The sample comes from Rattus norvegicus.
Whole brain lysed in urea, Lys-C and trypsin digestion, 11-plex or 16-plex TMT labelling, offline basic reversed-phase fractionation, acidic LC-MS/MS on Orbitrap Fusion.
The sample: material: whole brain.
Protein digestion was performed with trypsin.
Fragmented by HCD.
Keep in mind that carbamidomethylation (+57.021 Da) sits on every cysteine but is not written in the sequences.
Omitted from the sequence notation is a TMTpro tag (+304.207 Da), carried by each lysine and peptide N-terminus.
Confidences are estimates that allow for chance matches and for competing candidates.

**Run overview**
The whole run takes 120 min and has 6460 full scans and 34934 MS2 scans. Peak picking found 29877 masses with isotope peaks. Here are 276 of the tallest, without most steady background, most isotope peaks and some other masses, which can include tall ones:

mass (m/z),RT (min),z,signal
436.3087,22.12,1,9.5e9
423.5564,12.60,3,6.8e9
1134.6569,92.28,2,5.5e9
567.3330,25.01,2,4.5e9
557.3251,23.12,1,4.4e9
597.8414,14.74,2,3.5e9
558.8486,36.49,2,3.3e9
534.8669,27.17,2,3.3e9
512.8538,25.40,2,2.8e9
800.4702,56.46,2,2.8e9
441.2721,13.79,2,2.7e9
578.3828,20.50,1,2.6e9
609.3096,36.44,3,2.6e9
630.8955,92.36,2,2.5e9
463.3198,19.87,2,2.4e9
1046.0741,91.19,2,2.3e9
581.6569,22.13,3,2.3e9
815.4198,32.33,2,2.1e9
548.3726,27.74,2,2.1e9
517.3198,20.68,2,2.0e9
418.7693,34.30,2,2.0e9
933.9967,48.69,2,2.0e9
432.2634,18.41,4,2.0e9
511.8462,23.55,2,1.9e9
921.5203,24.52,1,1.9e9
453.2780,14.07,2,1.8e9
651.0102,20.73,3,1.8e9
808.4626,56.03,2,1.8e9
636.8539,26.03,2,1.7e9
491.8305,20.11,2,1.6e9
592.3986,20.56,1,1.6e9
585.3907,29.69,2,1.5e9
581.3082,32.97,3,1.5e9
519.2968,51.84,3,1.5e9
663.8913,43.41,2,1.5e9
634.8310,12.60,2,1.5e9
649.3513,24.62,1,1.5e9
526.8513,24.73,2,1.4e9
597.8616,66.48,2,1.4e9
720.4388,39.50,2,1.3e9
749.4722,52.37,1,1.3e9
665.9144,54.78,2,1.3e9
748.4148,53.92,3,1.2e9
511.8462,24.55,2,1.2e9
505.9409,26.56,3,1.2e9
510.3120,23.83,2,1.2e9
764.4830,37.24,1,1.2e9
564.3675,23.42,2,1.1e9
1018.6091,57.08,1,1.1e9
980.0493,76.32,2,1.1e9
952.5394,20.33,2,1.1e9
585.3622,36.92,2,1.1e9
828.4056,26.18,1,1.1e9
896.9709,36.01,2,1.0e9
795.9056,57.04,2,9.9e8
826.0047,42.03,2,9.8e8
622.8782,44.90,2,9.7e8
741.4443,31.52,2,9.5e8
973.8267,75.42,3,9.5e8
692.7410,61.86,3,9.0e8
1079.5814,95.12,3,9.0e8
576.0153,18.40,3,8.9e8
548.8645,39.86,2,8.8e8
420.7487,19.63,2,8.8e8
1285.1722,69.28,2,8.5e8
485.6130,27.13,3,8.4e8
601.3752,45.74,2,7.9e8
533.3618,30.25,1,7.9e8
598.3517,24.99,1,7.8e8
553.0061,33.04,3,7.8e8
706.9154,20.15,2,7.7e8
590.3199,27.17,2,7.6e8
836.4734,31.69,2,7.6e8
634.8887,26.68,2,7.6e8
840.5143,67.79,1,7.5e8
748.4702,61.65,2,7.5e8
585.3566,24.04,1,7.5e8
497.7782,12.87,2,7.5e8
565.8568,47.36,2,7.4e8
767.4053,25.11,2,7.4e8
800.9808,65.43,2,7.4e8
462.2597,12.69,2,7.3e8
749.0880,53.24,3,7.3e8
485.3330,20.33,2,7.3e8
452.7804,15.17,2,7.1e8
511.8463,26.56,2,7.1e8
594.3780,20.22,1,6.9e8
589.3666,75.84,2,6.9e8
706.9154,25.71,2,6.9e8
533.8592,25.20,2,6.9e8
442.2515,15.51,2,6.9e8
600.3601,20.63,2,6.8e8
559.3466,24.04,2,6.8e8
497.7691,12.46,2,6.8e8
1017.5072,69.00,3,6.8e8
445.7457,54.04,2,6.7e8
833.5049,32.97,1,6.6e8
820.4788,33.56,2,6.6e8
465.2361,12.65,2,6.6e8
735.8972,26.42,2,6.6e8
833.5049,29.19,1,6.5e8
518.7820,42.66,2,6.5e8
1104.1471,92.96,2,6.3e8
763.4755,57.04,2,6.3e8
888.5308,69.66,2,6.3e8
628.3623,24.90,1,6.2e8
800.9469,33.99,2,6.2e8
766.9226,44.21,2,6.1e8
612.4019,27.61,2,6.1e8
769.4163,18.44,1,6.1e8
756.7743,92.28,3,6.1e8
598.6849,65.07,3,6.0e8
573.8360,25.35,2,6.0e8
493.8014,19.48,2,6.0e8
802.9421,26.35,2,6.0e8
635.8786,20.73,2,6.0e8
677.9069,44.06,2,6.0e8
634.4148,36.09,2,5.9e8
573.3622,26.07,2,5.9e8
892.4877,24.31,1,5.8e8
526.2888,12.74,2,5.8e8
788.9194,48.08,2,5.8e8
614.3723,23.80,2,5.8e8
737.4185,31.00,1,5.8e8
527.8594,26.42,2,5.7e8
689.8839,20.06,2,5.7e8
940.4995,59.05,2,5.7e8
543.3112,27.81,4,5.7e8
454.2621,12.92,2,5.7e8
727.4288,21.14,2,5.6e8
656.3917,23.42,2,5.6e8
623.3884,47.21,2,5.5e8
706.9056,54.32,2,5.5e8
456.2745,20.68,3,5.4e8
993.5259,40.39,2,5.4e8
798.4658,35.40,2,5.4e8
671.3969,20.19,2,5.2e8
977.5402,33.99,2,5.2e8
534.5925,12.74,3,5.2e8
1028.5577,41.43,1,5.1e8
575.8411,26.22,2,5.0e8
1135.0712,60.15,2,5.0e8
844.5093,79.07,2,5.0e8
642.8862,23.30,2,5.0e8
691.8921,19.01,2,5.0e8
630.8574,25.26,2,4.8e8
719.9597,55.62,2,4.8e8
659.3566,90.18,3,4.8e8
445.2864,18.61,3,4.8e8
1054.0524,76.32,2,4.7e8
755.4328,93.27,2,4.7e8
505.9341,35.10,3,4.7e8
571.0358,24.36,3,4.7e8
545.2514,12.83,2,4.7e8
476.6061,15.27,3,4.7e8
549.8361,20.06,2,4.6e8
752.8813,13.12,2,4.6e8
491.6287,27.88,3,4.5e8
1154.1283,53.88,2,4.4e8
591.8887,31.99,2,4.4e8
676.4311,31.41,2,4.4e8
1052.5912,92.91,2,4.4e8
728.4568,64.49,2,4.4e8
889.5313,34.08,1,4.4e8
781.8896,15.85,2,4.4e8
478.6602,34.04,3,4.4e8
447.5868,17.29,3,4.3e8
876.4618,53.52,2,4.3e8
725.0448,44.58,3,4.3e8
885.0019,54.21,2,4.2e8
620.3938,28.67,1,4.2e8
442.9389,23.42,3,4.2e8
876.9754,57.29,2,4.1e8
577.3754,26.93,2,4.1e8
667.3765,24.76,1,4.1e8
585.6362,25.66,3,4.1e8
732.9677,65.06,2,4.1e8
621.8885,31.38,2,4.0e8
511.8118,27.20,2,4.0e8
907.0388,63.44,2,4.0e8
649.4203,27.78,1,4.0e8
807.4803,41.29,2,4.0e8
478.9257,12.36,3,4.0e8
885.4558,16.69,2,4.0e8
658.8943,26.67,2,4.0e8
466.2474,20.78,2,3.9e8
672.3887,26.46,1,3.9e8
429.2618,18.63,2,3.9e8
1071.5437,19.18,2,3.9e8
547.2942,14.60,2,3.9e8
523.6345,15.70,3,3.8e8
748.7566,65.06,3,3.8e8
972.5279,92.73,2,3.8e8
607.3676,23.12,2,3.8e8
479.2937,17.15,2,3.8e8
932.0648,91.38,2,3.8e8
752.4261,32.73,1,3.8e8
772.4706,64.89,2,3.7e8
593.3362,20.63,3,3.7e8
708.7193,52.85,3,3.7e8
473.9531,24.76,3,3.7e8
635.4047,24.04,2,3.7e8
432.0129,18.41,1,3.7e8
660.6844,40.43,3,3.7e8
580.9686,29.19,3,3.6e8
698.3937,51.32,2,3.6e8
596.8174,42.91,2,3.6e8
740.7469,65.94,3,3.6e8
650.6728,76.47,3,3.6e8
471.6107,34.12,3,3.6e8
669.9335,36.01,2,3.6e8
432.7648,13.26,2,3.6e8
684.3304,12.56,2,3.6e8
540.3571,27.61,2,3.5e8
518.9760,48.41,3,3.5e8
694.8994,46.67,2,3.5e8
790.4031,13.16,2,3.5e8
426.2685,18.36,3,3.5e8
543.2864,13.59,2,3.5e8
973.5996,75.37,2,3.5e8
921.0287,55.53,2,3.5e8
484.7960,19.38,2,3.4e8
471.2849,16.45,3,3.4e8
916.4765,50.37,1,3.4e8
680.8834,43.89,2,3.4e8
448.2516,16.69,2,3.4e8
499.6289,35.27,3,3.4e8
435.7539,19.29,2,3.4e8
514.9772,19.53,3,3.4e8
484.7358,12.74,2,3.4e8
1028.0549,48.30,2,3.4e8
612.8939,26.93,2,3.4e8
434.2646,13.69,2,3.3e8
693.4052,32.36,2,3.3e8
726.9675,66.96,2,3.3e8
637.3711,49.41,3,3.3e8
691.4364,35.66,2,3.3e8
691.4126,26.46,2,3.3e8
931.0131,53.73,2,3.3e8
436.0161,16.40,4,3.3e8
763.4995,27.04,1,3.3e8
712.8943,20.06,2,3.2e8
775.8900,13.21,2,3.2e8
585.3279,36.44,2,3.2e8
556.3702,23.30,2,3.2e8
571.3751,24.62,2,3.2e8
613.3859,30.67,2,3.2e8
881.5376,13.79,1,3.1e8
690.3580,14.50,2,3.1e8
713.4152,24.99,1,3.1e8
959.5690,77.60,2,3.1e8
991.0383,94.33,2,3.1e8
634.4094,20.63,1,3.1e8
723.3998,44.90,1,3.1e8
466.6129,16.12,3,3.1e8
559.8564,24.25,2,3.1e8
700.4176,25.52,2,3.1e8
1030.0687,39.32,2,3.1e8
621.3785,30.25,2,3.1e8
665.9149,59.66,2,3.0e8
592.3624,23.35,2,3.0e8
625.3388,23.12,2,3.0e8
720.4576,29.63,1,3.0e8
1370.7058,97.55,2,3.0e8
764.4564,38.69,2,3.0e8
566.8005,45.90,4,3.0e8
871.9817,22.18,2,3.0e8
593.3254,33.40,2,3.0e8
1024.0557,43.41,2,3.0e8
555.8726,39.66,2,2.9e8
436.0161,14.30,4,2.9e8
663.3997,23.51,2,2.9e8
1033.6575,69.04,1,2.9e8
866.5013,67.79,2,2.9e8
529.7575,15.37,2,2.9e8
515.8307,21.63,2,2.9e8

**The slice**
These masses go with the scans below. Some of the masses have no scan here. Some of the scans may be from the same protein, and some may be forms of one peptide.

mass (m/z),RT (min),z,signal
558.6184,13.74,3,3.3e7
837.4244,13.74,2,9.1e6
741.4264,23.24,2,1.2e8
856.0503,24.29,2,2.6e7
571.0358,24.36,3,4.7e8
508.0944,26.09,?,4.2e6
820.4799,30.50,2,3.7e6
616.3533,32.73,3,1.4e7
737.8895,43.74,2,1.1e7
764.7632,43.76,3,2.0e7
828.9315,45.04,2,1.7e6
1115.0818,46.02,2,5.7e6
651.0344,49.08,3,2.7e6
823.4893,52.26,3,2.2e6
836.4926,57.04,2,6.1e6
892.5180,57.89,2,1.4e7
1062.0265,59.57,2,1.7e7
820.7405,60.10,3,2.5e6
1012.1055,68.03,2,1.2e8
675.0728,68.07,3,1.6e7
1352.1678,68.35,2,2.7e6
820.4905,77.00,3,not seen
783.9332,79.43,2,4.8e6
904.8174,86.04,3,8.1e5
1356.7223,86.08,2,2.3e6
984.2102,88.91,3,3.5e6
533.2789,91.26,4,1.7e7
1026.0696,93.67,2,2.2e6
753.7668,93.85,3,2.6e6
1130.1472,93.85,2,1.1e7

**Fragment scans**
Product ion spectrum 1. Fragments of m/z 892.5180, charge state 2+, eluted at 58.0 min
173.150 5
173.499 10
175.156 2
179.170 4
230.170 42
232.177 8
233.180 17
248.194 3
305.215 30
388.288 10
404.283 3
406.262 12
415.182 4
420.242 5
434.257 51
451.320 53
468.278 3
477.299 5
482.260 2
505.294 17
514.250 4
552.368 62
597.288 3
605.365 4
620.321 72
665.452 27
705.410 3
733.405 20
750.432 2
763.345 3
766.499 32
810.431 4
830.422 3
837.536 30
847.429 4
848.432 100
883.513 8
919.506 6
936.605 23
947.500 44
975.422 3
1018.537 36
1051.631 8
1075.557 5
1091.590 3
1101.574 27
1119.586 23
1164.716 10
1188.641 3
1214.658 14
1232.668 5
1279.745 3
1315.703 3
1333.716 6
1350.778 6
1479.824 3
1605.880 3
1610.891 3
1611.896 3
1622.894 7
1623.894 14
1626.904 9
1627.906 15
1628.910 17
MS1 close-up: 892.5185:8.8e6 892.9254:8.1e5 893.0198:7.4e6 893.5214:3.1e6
Fragment ions:
451.32  y(1)
552.37  y(2)
665.45  y(3)
766.50  y(4)
837.54  y(5)
936.61  y(6)
1051.63  y(7)
1164.72  y(8)
1279.75  y(9)
1350.78  y(10)
434.26  b(1)
505.29  b(2)
620.32  b(3)
733.41  b(4)
848.43  b(5)
947.50  b(6)
1018.54  b(7)
1119.59  b(8)
1232.67  b(9)
1333.72  b(10)
830.42  b(5)-H2O
1101.57  b(8)-H2O
1214.66  b(9)-H2O
1315.70  b(10)-H2O
406.26  a(1)
477.30  a(2)
705.41  a(4)
919.51  a(6)
1091.59  a(8)
883.51  prec-H2O++
415.18  int. ADLD
305.22  intact tag
Sequence: EADLDVATITK, confident
Source protein: Nuclear pore complex protein Nup107 (Nup107, P52590)

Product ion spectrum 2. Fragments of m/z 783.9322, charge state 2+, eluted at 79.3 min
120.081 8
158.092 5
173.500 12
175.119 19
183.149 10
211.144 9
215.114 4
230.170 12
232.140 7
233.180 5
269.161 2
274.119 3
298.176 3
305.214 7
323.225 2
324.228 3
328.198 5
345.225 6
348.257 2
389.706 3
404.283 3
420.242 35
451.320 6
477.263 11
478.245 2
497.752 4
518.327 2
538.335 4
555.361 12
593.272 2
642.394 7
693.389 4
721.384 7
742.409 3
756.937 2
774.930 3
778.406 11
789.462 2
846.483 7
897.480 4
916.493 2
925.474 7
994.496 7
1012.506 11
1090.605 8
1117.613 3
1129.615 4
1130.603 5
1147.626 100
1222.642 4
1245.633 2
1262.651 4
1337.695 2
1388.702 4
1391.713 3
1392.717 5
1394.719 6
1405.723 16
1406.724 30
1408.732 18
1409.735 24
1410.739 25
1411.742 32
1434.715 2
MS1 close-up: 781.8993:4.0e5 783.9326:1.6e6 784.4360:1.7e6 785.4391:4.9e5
Fragment ions:
175.12  y(1)
232.14  y(2)
345.23  y(3)
555.36  y(5)
642.39  y(6)
789.46  y(7)
846.48  y(8)
1090.61  y(10)
1147.63  y(11)
420.24  b(1)
477.26  b(2)
721.38  b(4)
778.41  b(5)
925.47  b(6)
1012.51  b(7)
1222.64  b(9)
158.09  y(1)-NH3
215.11  y(2)-NH3
328.20  y(3)-NH3
538.34  y(5)-NH3
1129.62  y(11)-H2O
1130.60  y(11)-NH3
994.50  b(7)-H2O
693.39  a(4)
897.48  a(6)
774.93  prec-H2O++
183.15  int. PI-CO
211.14  int. PI
298.18  int. SPI
324.23  int. PII
120.08  imm. F
305.21  intact tag
Sequence: DGPFGFSPIIGR, confident
Source protein: Neuropilin and tolloid-like protein 1 (Neto1, D4AAD6)

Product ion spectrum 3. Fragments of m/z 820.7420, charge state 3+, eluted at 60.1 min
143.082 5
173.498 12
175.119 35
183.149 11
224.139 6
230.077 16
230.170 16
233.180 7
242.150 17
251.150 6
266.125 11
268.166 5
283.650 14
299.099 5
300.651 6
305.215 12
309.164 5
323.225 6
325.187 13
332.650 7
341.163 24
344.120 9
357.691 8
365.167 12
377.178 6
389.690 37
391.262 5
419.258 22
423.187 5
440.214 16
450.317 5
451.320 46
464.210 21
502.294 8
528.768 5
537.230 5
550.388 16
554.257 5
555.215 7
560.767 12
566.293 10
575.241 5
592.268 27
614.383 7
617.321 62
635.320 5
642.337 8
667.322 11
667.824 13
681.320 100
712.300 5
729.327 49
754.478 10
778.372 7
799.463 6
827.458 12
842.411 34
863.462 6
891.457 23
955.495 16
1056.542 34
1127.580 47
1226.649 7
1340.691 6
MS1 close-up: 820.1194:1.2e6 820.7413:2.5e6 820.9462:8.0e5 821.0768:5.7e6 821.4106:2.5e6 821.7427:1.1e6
Fragment ions:
175.12  y(1)
377.18  y(3)
464.21  y(4)
592.27  y(5)
729.33  y(6)
365.17  y(6)++
842.41  y(7)
955.50  y(8)
1056.54  y(9)
1127.58  y(10)
1226.65  y(11)
1340.69  y(12)
419.26  b(1)
566.29  b(2)
681.32  b(3)
778.37  b(4)
891.46  b(5)
575.24  y(5)-NH3
712.30  y(6)-NH3
502.29  b(2)-CH4SO
617.32  b(3)-CH4SO
827.46  b(5)-CH4SO
391.26  a(1)
863.46  a(5)
230.08  int. ND
251.15  int. LH
266.13  int. HQ
325.19  int. PLN
344.12  int. NDN
440.21  int. DPLN
554.26  int. PLNDN
305.22  intact tag
Sequence: NM[+15.9949]DPLNDNVATLLHQSSDR, confident
Source protein: Myosin-10 (Myh10, Q9JLT0)

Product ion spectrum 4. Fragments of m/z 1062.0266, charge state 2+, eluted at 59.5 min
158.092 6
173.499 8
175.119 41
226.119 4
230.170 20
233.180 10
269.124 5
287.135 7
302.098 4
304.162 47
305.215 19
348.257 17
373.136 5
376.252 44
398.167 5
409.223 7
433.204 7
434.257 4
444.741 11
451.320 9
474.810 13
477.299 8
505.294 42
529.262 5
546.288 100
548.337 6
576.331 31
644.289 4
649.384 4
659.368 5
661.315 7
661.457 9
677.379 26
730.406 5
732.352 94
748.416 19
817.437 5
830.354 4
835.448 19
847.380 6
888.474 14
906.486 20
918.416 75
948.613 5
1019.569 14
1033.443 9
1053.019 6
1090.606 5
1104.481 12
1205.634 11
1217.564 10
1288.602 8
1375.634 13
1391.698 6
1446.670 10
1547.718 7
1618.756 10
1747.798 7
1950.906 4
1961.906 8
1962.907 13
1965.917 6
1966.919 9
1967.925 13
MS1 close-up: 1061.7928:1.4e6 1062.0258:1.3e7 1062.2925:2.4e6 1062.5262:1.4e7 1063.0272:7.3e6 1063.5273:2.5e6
Fragment ions:
175.12  y(1)
304.16  y(2)
433.20  y(3)
546.29  y(4)
661.32  y(5)
732.35  y(6)
847.38  y(7)
918.42  y(8)
1033.44  y(9)
1104.48  y(10)
1217.56  y(11)
1288.60  y(12)
1375.63  y(13)
1446.67  y(14)
1547.72  y(15)
1618.76  y(16)
1747.80  y(17)
376.25  b(1)
505.29  b(2)
576.33  b(3)
677.38  b(4)
748.42  b(5)
835.45  b(6)
906.49  b(7)
1019.57  b(8)
1090.61  b(9)
1205.63  b(10)
1391.70  b(12)
158.09  y(1)-NH3
287.14  y(2)-NH3
529.26  y(4)-NH3
644.29  y(5)-NH3
830.35  y(7)-NH3
659.37  b(4)-H2O
730.41  b(5)-H2O
817.44  b(6)-H2O
888.47  b(7)-H2O
348.26  a(1)
477.30  a(2)
548.34  a(3)
649.38  a(4)
1053.02  prec-H2O++
302.10  int. DAD
373.14  int. ADAD
305.22  intact tag
Sequence: AEATASALADADADLEER, confident
Source protein: Charged multivesicular body protein 2A (Chmp2a, A0A8I5ZY10)

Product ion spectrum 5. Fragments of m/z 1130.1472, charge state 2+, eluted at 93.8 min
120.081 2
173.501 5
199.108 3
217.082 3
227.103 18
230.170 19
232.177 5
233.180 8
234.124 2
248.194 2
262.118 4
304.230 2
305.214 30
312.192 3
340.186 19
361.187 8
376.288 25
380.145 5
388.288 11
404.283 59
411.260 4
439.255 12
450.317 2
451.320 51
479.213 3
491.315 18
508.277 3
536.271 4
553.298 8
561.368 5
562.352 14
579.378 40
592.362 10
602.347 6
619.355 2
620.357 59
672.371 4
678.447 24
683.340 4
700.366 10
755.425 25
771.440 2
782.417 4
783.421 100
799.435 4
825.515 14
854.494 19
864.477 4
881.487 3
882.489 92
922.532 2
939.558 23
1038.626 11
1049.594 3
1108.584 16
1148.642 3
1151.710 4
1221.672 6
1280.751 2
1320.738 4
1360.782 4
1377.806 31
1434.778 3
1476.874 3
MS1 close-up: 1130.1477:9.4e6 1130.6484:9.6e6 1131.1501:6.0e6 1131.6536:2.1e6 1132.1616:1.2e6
Fragment ions:
451.32  y(1)
579.38  y(2)
678.45  y(3)
825.52  y(4)
939.56  y(5)
1038.63  y(6)
1151.71  y(7)
1280.75  y(8)
1377.81  y(9)
1476.87  y(10)
404.28  b(1)
491.32  b(2)
620.36  b(3)
783.42  b(4)
882.49  b(5)
1108.58  b(7)
1221.67  b(8)
1320.74  b(9)
1434.78  b(10)
561.37  y(2)-H2O
562.35  y(2)-NH3
922.53  y(5)-NH3
1360.78  y(9)-NH3
602.35  b(3)-H2O
864.48  b(5)-H2O
376.29  a(1)
592.36  a(3)
755.43  a(4)
854.49  a(5)
199.11  int. PE-CO
217.08  int. SE
227.10  int. PE
234.12  int. NF-CO
262.12  int. NF
340.19  int. PEI
361.19  int. VNF
380.15  int. SEY
439.26  int. VPEI
479.21  int. SEYV
553.30  int. PEIVN
700.37  int. PEIVNF
120.08  imm. F
305.21  intact tag
Sequence: VSEYVPEIVNFVQK, confident
Source protein: Cysteine--tRNA ligase, cytoplasmic (Cars1, A6HYC6)

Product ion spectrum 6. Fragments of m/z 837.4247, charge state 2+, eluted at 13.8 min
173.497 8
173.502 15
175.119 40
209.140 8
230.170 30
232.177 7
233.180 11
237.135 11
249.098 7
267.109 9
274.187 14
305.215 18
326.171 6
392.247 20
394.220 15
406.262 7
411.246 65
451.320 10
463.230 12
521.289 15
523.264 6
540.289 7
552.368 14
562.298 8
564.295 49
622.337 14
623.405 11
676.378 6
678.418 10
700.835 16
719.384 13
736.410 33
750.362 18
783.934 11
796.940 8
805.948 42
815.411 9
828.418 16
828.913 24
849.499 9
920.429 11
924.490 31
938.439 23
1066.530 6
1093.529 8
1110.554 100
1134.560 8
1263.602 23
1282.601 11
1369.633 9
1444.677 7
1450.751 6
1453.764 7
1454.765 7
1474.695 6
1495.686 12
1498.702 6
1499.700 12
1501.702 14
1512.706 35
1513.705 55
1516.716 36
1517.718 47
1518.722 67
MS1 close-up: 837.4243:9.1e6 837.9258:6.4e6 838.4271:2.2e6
Fragment ions:
175.12  y(1)
274.19  y(2)
411.25  y(3)
540.29  y(4)
736.41  y(6)
924.49  y(8)
1110.55  y(10)
1282.60  y(12)
392.25  b(1)
564.30  b(3)
750.36  b(5)
938.44  b(7)
1134.56  b(9)
1263.60  b(10)
700.84  b(11)++
394.22  y(3)-NH3
523.26  y(4)-NH3
622.34  y(5)-NH3
719.38  y(6)-NH3
1093.53  y(10)-NH3
920.43  b(7)-H2O
828.42  prec-H2O++
828.91  prec-NH3++
209.14  int. HV-CO
237.14  int. HV
249.10  int. EH-H2O
267.11  int. EH
326.17  int. PVE
463.23  int. PVEH
562.30  int. PVEHV
305.22  intact tag
Sequence: SGDGESTPVEHVR, confident
Source protein: Cytoplasmic FMR1-interacting protein (Cyfip1, A0ABK0LKV3)

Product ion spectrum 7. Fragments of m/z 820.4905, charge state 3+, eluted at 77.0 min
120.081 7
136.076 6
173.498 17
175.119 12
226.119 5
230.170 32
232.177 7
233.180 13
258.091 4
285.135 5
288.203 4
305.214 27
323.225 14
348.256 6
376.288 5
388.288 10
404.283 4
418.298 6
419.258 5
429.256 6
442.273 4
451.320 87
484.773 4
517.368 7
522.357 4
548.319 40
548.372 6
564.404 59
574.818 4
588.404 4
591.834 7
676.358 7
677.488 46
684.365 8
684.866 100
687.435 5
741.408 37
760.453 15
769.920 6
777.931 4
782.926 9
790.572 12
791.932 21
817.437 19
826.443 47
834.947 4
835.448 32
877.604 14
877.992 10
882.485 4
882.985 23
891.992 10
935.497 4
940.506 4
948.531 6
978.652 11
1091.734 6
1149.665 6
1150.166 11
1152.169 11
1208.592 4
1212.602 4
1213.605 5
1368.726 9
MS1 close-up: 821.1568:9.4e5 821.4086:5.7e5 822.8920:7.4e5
Fragment ions:
451.32  y(1)
564.40  y(2)
677.49  y(3)
790.57  y(4)
877.60  y(5)
978.65  y(6)
1091.73  y(7)
419.26  b(1)
548.32  b(4)++
591.83  b(5)++
1368.73  b(7)
684.87  b(7)++
741.41  b(8)++
791.93  b(9)++
835.45  b(10)++
891.99  b(11)++
948.53  b(12)++
676.36  b(7)-NH3++
782.93  b(9)-H2O++
826.44  b(10)-H2O++
882.99  b(11)-H2O++
305.21  intact tag
Sequence: NKEDSADITSILLK, confident
Source protein: E3 ubiquitin-protein ligase HACE1 (Hace1, D3ZBM7)

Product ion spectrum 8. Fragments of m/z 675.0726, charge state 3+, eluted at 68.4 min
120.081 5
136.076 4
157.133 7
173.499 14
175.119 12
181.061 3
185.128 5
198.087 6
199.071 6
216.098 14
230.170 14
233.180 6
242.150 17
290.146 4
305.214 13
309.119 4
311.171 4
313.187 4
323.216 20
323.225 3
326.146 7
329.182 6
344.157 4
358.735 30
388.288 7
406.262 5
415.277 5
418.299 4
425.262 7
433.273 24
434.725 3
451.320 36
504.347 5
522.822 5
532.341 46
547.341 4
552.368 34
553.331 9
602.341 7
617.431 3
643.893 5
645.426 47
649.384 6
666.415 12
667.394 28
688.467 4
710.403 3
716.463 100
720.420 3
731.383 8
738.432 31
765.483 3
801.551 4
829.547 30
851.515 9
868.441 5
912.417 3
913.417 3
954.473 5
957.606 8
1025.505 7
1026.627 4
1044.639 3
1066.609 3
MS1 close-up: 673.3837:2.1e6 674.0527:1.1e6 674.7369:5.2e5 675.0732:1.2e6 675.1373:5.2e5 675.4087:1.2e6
Fragment ions:
451.32  y(1)
552.37  y(2)
667.39  y(3)
738.43  y(4)
851.52  y(5)
1066.61  y(7)
433.27  b(1)
532.34  b(2)
645.43  b(3)
716.46  b(4)
829.55  b(5)
957.61  b(6)
1044.64  b(7)
649.38  y(3)-H2O
720.42  y(4)-H2O
1026.63  b(7)-H2O
504.35  a(2)
617.43  a(3)
688.47  a(4)
801.55  a(5)
157.13  int. LA-CO
185.13  int. LA
198.09  int. QS-H2O
216.10  int. QS
242.15  int. LQ
311.17  int. LQS-H2O
313.19  int. ALQ
326.15  int. QSQ-H2O
329.18  int. LQS
344.16  int. QSQ
305.21  intact tag
Sequence: QVLALQSQLADTK, confident
Source protein: Myosin-10 (Myh10, Q9JLT0)

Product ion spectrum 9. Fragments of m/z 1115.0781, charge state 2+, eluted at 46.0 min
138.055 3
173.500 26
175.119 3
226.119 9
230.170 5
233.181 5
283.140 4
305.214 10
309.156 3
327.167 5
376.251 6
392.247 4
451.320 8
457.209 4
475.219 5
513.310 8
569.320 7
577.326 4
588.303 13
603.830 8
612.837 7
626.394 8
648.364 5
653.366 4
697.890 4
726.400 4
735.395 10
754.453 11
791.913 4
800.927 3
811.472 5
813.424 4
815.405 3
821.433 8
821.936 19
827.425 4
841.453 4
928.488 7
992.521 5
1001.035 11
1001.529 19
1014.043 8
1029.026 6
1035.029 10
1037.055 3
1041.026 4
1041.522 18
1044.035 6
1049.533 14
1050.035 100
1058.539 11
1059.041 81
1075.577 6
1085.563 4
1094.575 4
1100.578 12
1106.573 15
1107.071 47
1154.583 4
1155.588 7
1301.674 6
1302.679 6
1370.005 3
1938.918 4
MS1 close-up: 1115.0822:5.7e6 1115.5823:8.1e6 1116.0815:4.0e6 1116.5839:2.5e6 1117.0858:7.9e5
Fragment ions:
588.30  y(5)
841.45  y(7)
928.49  y(8)
1154.58  y(10)
392.25  b(1)
577.33  b(3)
648.36  b(4)
735.40  b(5)
1075.58  b(8)
1301.67  b(10)
821.43  b(13)++
1049.53  b(17)++
726.40  y(6)-H2O
1041.03  b(17)-NH3++
1106.57  prec-NH3++
305.21  intact tag
1302.68  b(10) isotope
Sequence: SGQASPSRPESPRPPFDL, confident
Source protein: Dynamin-1 (Dnm1, P21575)

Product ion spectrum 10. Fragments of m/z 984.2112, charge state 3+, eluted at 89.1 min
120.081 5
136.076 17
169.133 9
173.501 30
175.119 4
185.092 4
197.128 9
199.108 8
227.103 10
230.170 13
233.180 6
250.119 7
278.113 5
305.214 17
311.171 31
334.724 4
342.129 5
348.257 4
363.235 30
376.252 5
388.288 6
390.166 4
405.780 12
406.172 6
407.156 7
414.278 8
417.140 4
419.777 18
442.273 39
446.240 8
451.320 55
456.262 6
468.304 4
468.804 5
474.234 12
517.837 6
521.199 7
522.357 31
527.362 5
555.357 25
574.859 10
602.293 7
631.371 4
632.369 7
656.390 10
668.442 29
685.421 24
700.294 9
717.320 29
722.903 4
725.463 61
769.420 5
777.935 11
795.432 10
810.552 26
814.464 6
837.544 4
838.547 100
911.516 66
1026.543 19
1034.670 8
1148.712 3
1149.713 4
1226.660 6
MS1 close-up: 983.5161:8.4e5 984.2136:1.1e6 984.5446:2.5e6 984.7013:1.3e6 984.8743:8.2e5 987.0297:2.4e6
Fragment ions:
451.32  y(1)
522.36  y(2)
685.42  y(3)
814.46  y(4)
911.52  y(5)
456.26  y(5)++
1026.54  y(6)
1226.66  y(8)
442.27  b(1)
555.36  b(2)
668.44  b(3)
334.72  b(3)++
725.46  b(4)
363.24  b(4)++
838.55  b(5)
419.78  b(5)++
468.30  b(6)++
1034.67  b(7)
517.84  b(7)++
1148.71  b(8)
574.86  b(8)++
656.39  b(9)++
777.94  b(11)++
769.42  b(11)-NH3++
414.28  a(1)
527.36  a(2)
810.55  a(5)
169.13  int. PV-CO
197.13  int. PV
199.11  int. PE-CO
227.10  int. PE
250.12  int. NY-CO
278.11  int. NY
311.17  int. PVN
342.13  int. DPE
390.17  int. PEY
406.17  int. NYQ
407.16  int. YQD
474.23  int. PVNY
521.20  int. NYQD
602.29  int. PVNYQ
717.32  int. PVNYQD
136.08  imm. Y
305.21  intact tag
468.80  b(6)++ isotope
1149.71  b(8) isotope
Sequence: HILGIPVNYQDVASIDPEYAK, confident
Source protein: E3 ubiquitin-protein ligase HACE1 (Hace1, D3ZBM7)

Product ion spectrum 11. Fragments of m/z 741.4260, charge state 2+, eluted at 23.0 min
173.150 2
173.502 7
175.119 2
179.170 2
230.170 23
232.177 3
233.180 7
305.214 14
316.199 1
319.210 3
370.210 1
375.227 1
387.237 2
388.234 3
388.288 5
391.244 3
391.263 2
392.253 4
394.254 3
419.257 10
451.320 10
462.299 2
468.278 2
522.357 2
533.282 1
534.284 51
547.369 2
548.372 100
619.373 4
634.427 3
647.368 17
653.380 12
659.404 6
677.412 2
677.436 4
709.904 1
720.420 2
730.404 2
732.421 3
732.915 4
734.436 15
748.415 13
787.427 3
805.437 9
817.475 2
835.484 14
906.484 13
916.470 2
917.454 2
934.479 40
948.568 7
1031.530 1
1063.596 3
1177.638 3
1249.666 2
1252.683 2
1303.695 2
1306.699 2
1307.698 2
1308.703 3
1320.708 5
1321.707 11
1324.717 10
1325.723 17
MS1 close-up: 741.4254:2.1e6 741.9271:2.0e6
Fragment ions:
451.32  y(1)
548.37  y(2)
677.41  y(3)
734.44  y(4)
835.48  y(5)
948.57  y(6)
1063.60  y(7)
419.26  b(1)
534.28  b(2)
647.37  b(3)
748.42  b(4)
805.44  b(5)
934.48  b(6)
1031.53  b(7)
659.40  y(3)-H2O
817.48  y(5)-H2O
730.40  b(4)-H2O
787.43  b(5)-H2O
916.47  b(6)-H2O
917.45  b(6)-NH3
391.26  a(1)
619.37  a(3)
720.42  a(4)
906.48  a(6)
732.42  prec-H2O++
732.92  prec-NH3++
305.21  intact tag
Sequence: NDITGEPK, confident
Source protein: NAD(P)H dehydrogenase [quinone] 1 (Nqo1, P05982)

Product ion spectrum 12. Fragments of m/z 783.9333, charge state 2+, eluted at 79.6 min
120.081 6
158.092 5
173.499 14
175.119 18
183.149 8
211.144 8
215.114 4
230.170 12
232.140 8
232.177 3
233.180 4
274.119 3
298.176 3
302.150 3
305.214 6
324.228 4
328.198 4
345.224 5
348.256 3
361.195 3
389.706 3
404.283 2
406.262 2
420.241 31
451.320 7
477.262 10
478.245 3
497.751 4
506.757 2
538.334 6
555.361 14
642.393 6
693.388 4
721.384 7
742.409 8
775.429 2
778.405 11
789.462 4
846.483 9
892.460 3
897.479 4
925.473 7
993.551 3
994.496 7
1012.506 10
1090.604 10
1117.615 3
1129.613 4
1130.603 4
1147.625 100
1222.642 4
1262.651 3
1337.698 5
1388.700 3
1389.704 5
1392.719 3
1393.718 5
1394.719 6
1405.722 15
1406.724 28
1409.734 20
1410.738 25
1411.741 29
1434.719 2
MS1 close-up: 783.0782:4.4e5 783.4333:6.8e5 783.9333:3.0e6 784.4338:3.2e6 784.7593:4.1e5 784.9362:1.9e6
The same precursor as scan 2 and at about the same time. Recurring here: scan 2's y(2), y(3), y(5), y(6), y(7), y(8), y(10) and y(11).
Fragment ions:
175.12  y(1)
232.14  y(2)
345.22  y(3)
555.36  y(5)
642.39  y(6)
789.46  y(7)
846.48  y(8)
993.55  y(9)
1090.60  y(10)
1147.63  y(11)
420.24  b(1)
477.26  b(2)
721.38  b(4)
778.41  b(5)
925.47  b(6)
1012.51  b(7)
1222.64  b(9)
158.09  y(1)-NH3
215.11  y(2)-NH3
328.20  y(3)-NH3
538.33  y(5)-NH3
1129.61  y(11)-H2O
1130.60  y(11)-NH3
994.50  b(7)-H2O
693.39  a(4)
897.48  a(6)
183.15  int. PI-CO
211.14  int. PI
298.18  int. SPI
302.15  int. GPF
324.23  int. PII
120.08  imm. F
305.21  intact tag
Sequence: DGPFGFSPIIGR, confident
Source protein: Neuropilin and tolloid-like protein 1 (Neto1, D4AAD6)

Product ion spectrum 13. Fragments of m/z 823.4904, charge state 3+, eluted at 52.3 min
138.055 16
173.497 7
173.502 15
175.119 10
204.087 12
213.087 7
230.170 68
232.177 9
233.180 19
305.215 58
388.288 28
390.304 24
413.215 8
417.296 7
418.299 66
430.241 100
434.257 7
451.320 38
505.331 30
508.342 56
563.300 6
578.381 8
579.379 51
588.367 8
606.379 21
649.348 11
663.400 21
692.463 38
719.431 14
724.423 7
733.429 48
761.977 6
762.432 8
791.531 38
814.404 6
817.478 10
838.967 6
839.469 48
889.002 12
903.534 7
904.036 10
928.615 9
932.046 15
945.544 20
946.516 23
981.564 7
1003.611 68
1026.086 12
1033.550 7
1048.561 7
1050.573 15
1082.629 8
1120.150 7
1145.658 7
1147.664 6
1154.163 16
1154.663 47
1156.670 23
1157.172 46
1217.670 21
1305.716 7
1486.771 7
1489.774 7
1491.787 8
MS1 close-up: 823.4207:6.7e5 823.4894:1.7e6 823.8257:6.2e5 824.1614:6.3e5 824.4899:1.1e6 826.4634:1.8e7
Fragment ions:
451.32  y(1)
508.34  y(2)
579.38  y(3)
692.46  y(4)
791.53  y(5)
1003.61  y(7)
761.98  y(9)++
903.53  y(12)++
932.05  y(13)++
1026.09  y(15)++
418.30  b(1)
505.33  b(2)
606.38  b(3)
663.40  b(4)
817.48  b(6)
946.52  b(7)
1033.55  b(8)
733.43  b(9)++
839.47  b(11)++
889.00  b(12)++
945.54  b(13)++
588.37  b(3)-H2O
724.42  b(9)-H2O++
390.30  a(1)
578.38  a(3)
213.09  int. PD
305.22  intact tag
904.04  y(12)++ isotope
Sequence: LSTGPGESKPDVLAGK, confident
Source protein: E3 ubiquitin-protein ligase HACE1 (Hace1, D3ZBM7)

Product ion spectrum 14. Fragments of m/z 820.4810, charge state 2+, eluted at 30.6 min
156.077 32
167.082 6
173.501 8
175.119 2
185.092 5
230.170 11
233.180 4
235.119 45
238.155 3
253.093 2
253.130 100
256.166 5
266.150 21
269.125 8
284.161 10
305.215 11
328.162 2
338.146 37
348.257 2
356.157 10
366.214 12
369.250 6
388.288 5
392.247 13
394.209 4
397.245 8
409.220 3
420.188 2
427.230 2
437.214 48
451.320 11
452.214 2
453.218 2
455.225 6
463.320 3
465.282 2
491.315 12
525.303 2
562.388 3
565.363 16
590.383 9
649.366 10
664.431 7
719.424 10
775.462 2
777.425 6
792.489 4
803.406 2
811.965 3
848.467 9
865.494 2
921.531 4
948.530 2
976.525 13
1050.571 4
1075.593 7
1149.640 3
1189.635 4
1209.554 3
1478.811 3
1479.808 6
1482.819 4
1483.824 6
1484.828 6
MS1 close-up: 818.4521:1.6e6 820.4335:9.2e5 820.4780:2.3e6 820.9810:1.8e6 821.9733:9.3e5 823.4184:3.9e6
Fragment ions:
451.32  y(1)
565.36  y(2)
664.43  y(3)
792.49  y(4)
921.53  y(5)
1050.57  y(6)
1149.64  y(7)
392.25  b(1)
491.32  b(2)
590.38  b(3)
719.42  b(4)
848.47  b(5)
976.53  b(6)
1075.59  b(7)
1189.64  b(8)
775.46  y(4)-NH3
463.32  a(2)
562.39  a(3)
948.53  a(6)
811.97  prec-NH3++
305.22  intact tag
Sequence: SVVEEQVNK, confident
Source protein: Cullin-7 (Cul7, D3ZEF4)

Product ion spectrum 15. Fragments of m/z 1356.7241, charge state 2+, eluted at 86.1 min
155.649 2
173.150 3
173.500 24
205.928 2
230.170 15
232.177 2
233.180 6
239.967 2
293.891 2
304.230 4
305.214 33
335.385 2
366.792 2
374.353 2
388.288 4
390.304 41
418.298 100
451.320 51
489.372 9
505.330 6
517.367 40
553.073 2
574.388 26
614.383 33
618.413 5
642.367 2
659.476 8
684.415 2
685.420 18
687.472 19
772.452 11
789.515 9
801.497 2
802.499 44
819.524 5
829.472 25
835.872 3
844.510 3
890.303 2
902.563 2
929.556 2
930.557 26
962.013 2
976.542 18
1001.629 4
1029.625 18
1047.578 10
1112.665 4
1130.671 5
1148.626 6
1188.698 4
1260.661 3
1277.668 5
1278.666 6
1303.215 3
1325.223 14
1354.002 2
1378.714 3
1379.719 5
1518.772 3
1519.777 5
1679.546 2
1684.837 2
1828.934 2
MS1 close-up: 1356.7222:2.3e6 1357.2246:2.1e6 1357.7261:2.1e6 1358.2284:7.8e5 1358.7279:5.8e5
Fragment ions:
451.32  y(1)
614.38  y(2)
685.42  y(3)
772.45  y(4)
829.47  y(5)
976.54  y(6)
1047.58  y(7)
1148.63  y(8)
1277.67  y(9)
1378.71  y(10)
418.30  b(1)
517.37  b(2)
574.39  b(3)
687.47  b(4)
802.50  b(5)
930.56  b(6)
1029.63  b(7)
1130.67  b(8)
1518.77  y(12)-CH4SO
1112.67  b(8)-H2O
390.30  a(1)
489.37  a(2)
659.48  a(4)
902.56  a(6)
1001.63  a(7)
305.21  intact tag
1278.67  y(9) isotope
Sequence: IVGLDQVTGM[+15.9949]TETAFGSAYK, confident
Source protein: Myosin-10 (Myh10, Q9JLT0)

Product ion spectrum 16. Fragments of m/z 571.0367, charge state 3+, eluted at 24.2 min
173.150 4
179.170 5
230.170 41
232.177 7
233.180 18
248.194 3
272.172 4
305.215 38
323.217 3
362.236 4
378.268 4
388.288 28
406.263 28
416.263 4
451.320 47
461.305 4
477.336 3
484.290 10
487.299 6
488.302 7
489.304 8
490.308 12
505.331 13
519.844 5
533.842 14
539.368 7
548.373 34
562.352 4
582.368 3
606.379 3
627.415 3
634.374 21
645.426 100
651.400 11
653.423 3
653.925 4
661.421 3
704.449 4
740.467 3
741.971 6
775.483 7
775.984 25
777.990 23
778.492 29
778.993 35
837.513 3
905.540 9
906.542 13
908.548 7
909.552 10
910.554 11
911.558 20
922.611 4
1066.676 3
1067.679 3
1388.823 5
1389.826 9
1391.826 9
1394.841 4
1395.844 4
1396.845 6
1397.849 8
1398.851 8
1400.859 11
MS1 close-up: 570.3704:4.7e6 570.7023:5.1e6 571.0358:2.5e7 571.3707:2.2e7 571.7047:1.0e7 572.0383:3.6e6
Fragment ions:
451.32  y(1)
548.37  y(2)
645.43  y(3)
323.22  y(3)++
539.37  y(4)++
653.42  y(6)++
406.26  b(1)
505.33  b(2)
634.37  b(3)
1066.68  b(4)
533.84  b(4)++
582.37  b(5)++
627.42  y(3)-H2O
378.27  a(1)
477.34  a(2)
606.38  a(3)
661.42  int. VEK
305.22  intact tag
653.93  y(6)++ isotope
1067.68  b(4) isotope
Sequence: TVEKPPK, confident
Source protein: Spectrin beta chain (Sptbn1, A6JQC5)

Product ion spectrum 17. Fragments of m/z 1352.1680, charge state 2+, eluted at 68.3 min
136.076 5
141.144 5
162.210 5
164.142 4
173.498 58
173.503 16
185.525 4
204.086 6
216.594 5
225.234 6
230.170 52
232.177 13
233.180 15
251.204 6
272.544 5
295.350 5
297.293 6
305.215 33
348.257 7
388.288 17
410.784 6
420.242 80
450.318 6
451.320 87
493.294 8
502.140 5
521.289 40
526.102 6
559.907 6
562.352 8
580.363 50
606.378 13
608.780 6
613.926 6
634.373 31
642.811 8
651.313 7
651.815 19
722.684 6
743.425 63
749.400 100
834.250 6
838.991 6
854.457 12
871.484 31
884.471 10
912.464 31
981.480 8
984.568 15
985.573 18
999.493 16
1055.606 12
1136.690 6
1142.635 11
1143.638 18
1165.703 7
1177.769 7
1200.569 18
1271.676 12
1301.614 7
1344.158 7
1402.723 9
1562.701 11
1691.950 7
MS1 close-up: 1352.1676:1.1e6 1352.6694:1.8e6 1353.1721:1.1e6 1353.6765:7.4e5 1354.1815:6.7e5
Fragment ions:
451.32  y(1)
580.36  y(2)
743.43  y(3)
871.48  y(4)
984.57  y(5)
1055.61  y(6)
1142.64  y(7)
1271.68  y(8)
1402.72  y(9)
420.24  b(1)
521.29  b(2)
634.37  b(3)
749.40  b(4)
912.46  b(5)
999.49  b(6)
1200.57  b(8)
1301.61  b(9)
562.35  y(2)-H2O
854.46  y(4)-NH3
981.48  b(6)-H2O
493.29  a(2)
606.38  a(3)
884.47  a(5)
136.08  imm. Y
305.22  intact tag
985.57  y(5) isotope
Sequence: DTLDYSSNTMESALQYEK, confident
Source protein: Cysteine--tRNA ligase, cytoplasmic (Cars1, A6HYC6)

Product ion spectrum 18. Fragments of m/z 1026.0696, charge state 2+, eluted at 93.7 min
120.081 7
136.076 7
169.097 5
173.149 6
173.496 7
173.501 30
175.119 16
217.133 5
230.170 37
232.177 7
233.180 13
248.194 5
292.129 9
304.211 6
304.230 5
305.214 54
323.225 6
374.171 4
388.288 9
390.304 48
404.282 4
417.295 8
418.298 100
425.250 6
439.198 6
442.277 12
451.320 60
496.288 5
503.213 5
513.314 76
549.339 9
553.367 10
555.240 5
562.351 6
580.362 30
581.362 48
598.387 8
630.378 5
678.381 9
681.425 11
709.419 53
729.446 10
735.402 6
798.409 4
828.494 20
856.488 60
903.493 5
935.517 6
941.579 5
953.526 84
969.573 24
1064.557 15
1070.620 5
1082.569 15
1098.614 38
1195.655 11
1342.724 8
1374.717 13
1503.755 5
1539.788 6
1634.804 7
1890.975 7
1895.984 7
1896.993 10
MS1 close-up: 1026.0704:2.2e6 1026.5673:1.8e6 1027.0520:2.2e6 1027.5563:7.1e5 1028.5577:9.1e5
Fragment ions:
451.32  y(1)
580.36  y(2)
953.53  y(5)
1082.57  y(6)
418.30  b(1)
581.36  b(2)
709.42  b(3)
856.49  b(4)
969.57  b(5)
1098.61  b(6)
1342.72  b(8)
562.35  y(2)-H2O
935.52  y(5)-H2O
1064.56  y(6)-H2O
390.30  a(1)
553.37  a(2)
681.43  a(3)
828.49  a(4)
941.58  a(5)
1070.62  a(6)
292.13  int. YQ
374.17  int. EPF
439.20  int. YQF
503.21  int. EPFE
120.08  imm. F
136.08  imm. Y
305.21  intact tag
Sequence: LYQFIEPFEEK, confident
Source protein: CCR4-NOT transcription complex subunit 10 (Cnot10, Q5XIA4)

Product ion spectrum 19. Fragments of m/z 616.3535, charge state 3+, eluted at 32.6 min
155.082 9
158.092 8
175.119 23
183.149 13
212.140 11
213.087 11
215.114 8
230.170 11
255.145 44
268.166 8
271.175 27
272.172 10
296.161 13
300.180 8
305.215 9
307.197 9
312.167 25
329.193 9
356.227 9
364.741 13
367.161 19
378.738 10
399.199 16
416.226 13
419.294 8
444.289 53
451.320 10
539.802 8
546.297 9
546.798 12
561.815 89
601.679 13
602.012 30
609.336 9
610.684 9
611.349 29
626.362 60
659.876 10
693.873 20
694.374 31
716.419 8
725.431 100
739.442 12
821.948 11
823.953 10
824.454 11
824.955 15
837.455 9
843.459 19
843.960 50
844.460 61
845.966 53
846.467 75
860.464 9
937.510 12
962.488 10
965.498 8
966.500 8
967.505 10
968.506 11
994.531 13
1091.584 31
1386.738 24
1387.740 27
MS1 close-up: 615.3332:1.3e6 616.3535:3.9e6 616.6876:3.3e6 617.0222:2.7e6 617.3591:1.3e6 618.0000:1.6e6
Fragment ions:
175.12  y(1)
272.17  y(2)
329.19  y(3)
416.23  y(4)
626.36  y(6)
725.43  y(7)
937.51  y(9)
994.53  y(10)
1091.58  y(11)
546.30  y(11)++
1386.74  y(14)
693.87  y(14)++
378.74  b(4)++
561.82  b(8)++
611.35  b(9)++
659.88  b(10)++
716.42  b(11)++
158.09  y(1)-NH3
255.15  y(2)-NH3
312.17  y(3)-NH3
399.20  y(4)-NH3
609.34  y(6)-NH3
271.18  b(2)-NH3++
739.44  b(4)-NH3
610.68  prec-NH3+++
155.08  int. PG
213.09  int. PD
296.16  int. PPT
367.16  int. PGPD
305.22  intact tag
694.37  y(14)++ isotope
1387.74  y(14) isotope
Sequence: RPPTPGPDVPISGPR, confident
Source protein: Proline rich 36 (Prr36, D3ZUH5)

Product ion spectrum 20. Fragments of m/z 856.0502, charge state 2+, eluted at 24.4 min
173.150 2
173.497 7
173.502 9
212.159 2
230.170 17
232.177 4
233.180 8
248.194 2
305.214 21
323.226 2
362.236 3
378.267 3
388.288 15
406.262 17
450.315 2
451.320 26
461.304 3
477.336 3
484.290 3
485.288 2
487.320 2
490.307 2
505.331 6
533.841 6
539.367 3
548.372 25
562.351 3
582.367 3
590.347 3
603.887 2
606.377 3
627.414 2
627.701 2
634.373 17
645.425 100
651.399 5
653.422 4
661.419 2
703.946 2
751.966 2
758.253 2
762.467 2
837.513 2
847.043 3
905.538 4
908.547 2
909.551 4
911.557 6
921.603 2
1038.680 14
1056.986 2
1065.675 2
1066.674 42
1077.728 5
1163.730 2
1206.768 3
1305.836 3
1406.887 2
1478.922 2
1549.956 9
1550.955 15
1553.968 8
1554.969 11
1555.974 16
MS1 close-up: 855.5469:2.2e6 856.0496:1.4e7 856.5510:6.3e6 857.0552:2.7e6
Same neutral mass as scan 16, at another charge and at about the same time. The peaks in common include scan 16's b(4), b(4)++, b(5)++, y(1), y(2), y(3), y(4)++ and y(6)++.
Fragment ions:
451.32  y(1)
548.37  y(2)
645.43  y(3)
1077.73  y(4)
539.37  y(4)++
1206.77  y(5)
603.89  y(5)++
1305.84  y(6)
653.42  y(6)++
406.26  b(1)
505.33  b(2)
634.37  b(3)
1066.67  b(4)
533.84  b(4)++
1163.73  b(5)
582.37  b(5)++
627.41  y(3)-H2O
487.32  b(2)-H2O
378.27  a(1)
477.34  a(2)
606.38  a(3)
1038.68  a(4)
847.04  prec-H2O++
562.35  int. EK
661.42  int. VEK
305.21  intact tag
Sequence: TVEKPPK, confident
Source protein: Spectrin beta chain (Sptbn1, A6JQC5)

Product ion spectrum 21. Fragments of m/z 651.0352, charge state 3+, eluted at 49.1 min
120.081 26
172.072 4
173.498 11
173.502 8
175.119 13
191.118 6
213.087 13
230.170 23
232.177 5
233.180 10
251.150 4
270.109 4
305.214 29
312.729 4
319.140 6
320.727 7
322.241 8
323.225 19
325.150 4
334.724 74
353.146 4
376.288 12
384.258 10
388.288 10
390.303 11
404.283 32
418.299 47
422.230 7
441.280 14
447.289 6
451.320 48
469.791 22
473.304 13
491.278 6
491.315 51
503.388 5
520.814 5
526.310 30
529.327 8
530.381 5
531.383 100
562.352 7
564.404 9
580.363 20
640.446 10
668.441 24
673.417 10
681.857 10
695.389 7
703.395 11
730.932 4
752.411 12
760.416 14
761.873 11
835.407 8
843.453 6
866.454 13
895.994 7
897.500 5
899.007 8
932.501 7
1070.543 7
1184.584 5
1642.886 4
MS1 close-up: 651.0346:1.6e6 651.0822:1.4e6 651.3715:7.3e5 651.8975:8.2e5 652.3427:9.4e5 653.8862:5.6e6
Fragment ions:
451.32  y(1)
580.36  y(2)
695.39  y(3)
752.41  y(4)
866.45  y(5)
1070.54  y(7)
1184.58  y(8)
418.30  b(1)
531.38  b(2)
668.44  b(3)
334.72  b(3)++
384.26  b(4)++
441.28  b(5)++
469.79  b(6)++
562.35  y(2)-H2O
390.30  a(1)
503.39  a(2)
640.45  a(3)
172.07  int. NG
251.15  int. LH
319.14  int. NGF
120.08  imm. F
305.21  intact tag
Sequence: ILHVNGFNGDEK, confident
Source protein: Guanine nucleotide-binding protein G(s) subunit alpha (Gnas, A0A8I6AN29)

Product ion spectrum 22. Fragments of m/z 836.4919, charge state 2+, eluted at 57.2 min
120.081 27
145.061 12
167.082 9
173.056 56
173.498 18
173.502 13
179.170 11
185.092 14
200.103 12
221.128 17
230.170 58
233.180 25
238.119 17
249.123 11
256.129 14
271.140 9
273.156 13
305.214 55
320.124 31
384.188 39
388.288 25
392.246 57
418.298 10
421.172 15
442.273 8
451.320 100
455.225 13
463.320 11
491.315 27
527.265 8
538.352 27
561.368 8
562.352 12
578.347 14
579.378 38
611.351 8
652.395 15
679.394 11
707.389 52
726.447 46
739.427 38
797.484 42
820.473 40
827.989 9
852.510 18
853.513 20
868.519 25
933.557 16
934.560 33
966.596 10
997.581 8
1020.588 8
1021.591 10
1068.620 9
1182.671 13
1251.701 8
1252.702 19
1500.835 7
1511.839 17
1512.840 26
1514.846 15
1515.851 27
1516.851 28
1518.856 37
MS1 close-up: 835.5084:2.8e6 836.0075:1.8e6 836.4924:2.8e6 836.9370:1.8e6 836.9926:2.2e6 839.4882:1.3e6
Fragment ions:
451.32  y(1)
538.35  y(2)
652.40  y(3)
739.43  y(4)
852.51  y(5)
392.25  b(1)
491.32  b(2)
578.35  b(3)
707.39  b(4)
820.47  b(5)
933.56  b(6)
1020.59  b(7)
463.32  a(2)
679.39  a(4)
305.21  intact tag
Sequence: SVSELLSNSK, confident
Source protein: E3 ubiquitin-protein ligase HACE1 (Hace1, D3ZBM7)

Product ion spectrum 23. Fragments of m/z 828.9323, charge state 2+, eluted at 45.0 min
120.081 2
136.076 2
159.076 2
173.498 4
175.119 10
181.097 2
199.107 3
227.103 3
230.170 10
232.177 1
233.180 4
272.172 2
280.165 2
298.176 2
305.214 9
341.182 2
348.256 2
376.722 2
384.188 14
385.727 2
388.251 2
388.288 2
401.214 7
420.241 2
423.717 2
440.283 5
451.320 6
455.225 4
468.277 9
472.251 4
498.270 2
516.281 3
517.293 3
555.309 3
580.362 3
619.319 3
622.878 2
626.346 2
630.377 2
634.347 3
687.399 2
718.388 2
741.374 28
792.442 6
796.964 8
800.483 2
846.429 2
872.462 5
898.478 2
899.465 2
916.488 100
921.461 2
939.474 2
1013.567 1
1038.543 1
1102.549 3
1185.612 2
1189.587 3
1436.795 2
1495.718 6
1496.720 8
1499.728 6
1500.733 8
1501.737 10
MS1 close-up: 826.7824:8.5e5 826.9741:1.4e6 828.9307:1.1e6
Fragment ions:
175.12  y(1)
401.21  y(3)
472.25  y(4)
619.32  y(5)
718.39  y(6)
916.49  y(8)
1102.55  y(10)
1189.59  y(11)
468.28  b(1)
555.31  b(2)
626.35  b(3)
741.37  b(4)
939.47  b(6)
1038.54  b(7)
1185.61  b(8)
384.19  y(3)-NH3
455.23  y(4)-NH3
898.48  y(8)-H2O
899.47  y(8)-NH3
921.46  b(6)-H2O
440.28  a(1)
159.08  int. SA
181.10  int. PT-H2O
199.11  int. PT
227.10  int. PE
280.17  int. PTV-H2O
298.18  int. PTV
516.28  int. PTVFA
120.08  imm. F
136.08  imm. Y
305.21  intact tag
Sequence: YSADPTVFAPER, confident
Source protein: Receptor tyrosine-protein kinase erbB-4 (Erbb4, Q62956)

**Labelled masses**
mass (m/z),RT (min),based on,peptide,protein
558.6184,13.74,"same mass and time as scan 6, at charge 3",SGDGESTPVEHVR,Cyfip1
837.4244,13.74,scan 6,SGDGESTPVEHVR,Cyfip1
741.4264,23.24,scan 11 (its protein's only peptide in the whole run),NDITGEPK,Nqo1 (rests on one peptide)
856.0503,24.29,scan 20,TVEKPPK,Sptbn1
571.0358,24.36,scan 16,TVEKPPK,Sptbn1
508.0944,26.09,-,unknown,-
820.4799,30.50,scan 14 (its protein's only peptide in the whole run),SVVEEQVNK,Cul7 (rests on one peptide)
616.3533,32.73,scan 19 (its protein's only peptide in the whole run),RPPTPGPDVPISGPR,Prr36 (rests on one peptide)
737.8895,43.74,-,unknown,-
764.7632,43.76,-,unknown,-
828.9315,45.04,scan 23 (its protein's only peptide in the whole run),YSADPTVFAPER,Erbb4 (rests on one peptide)
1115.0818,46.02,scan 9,SGQASPSRPESPRPPFDL,Dnm1
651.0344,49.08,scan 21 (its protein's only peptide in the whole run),ILHVNGFNGDEK,Gnas (rests on one peptide)
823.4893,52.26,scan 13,LSTGPGESKPDVLAGK,Hace1
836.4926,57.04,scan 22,SVSELLSNSK,Hace1
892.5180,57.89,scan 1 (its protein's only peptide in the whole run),EADLDVATITK,Nup107 (rests on one peptide)
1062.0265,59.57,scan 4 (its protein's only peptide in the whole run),AEATASALADADADLEER,Chmp2a (rests on one peptide)
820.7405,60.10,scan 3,NM[+15.9949]DPLNDNVATLLHQSSDR,Myh10
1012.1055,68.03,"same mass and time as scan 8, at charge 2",QVLALQSQLADTK,Myh10
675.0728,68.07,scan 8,QVLALQSQLADTK,Myh10
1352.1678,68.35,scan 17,DTLDYSSNTMESALQYEK,Cars1
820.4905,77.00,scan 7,NKEDSADITSILLK,Hace1
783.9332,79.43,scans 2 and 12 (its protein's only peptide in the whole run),DGPFGFSPIIGR,Neto1 (rests on one peptide)
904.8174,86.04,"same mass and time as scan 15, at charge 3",IVGLDQVTGM[+15.9949]TETAFGSAYK,Myh10
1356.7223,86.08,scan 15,IVGLDQVTGM[+15.9949]TETAFGSAYK,Myh10
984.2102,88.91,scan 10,HILGIPVNYQDVASIDPEYAK,Hace1
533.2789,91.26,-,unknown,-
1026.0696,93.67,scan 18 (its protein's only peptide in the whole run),LYQFIEPFEEK,Cnot10 (rests on one peptide)
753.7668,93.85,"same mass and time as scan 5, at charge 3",VSEYVPEIVNFVQK,Cars1
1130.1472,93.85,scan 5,VSEYVPEIVNFVQK,Cars1

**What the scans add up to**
- Scans 3, 8 and 15: 3 peptides of Myosin-10 (Myh10, Q9JLT0). These scans cover residues 595-613, 625-644 and 1365-1377 of its 1976 residues.
- Scans 5 and 17: 2 peptides of Cysteine--tRNA ligase, cytoplasmic (Cars1, A6HYC6). These scans cover residues 324-337 and 523-540 of its 831 residues.
- Scans 7, 10, 13 and 22: 4 peptides of E3 ubiquitin-protein ligase HACE1 (Hace1, D3ZBM7). These scans cover residues 45-54, 381-394, 419-434 and 669-689 of its 909 residues.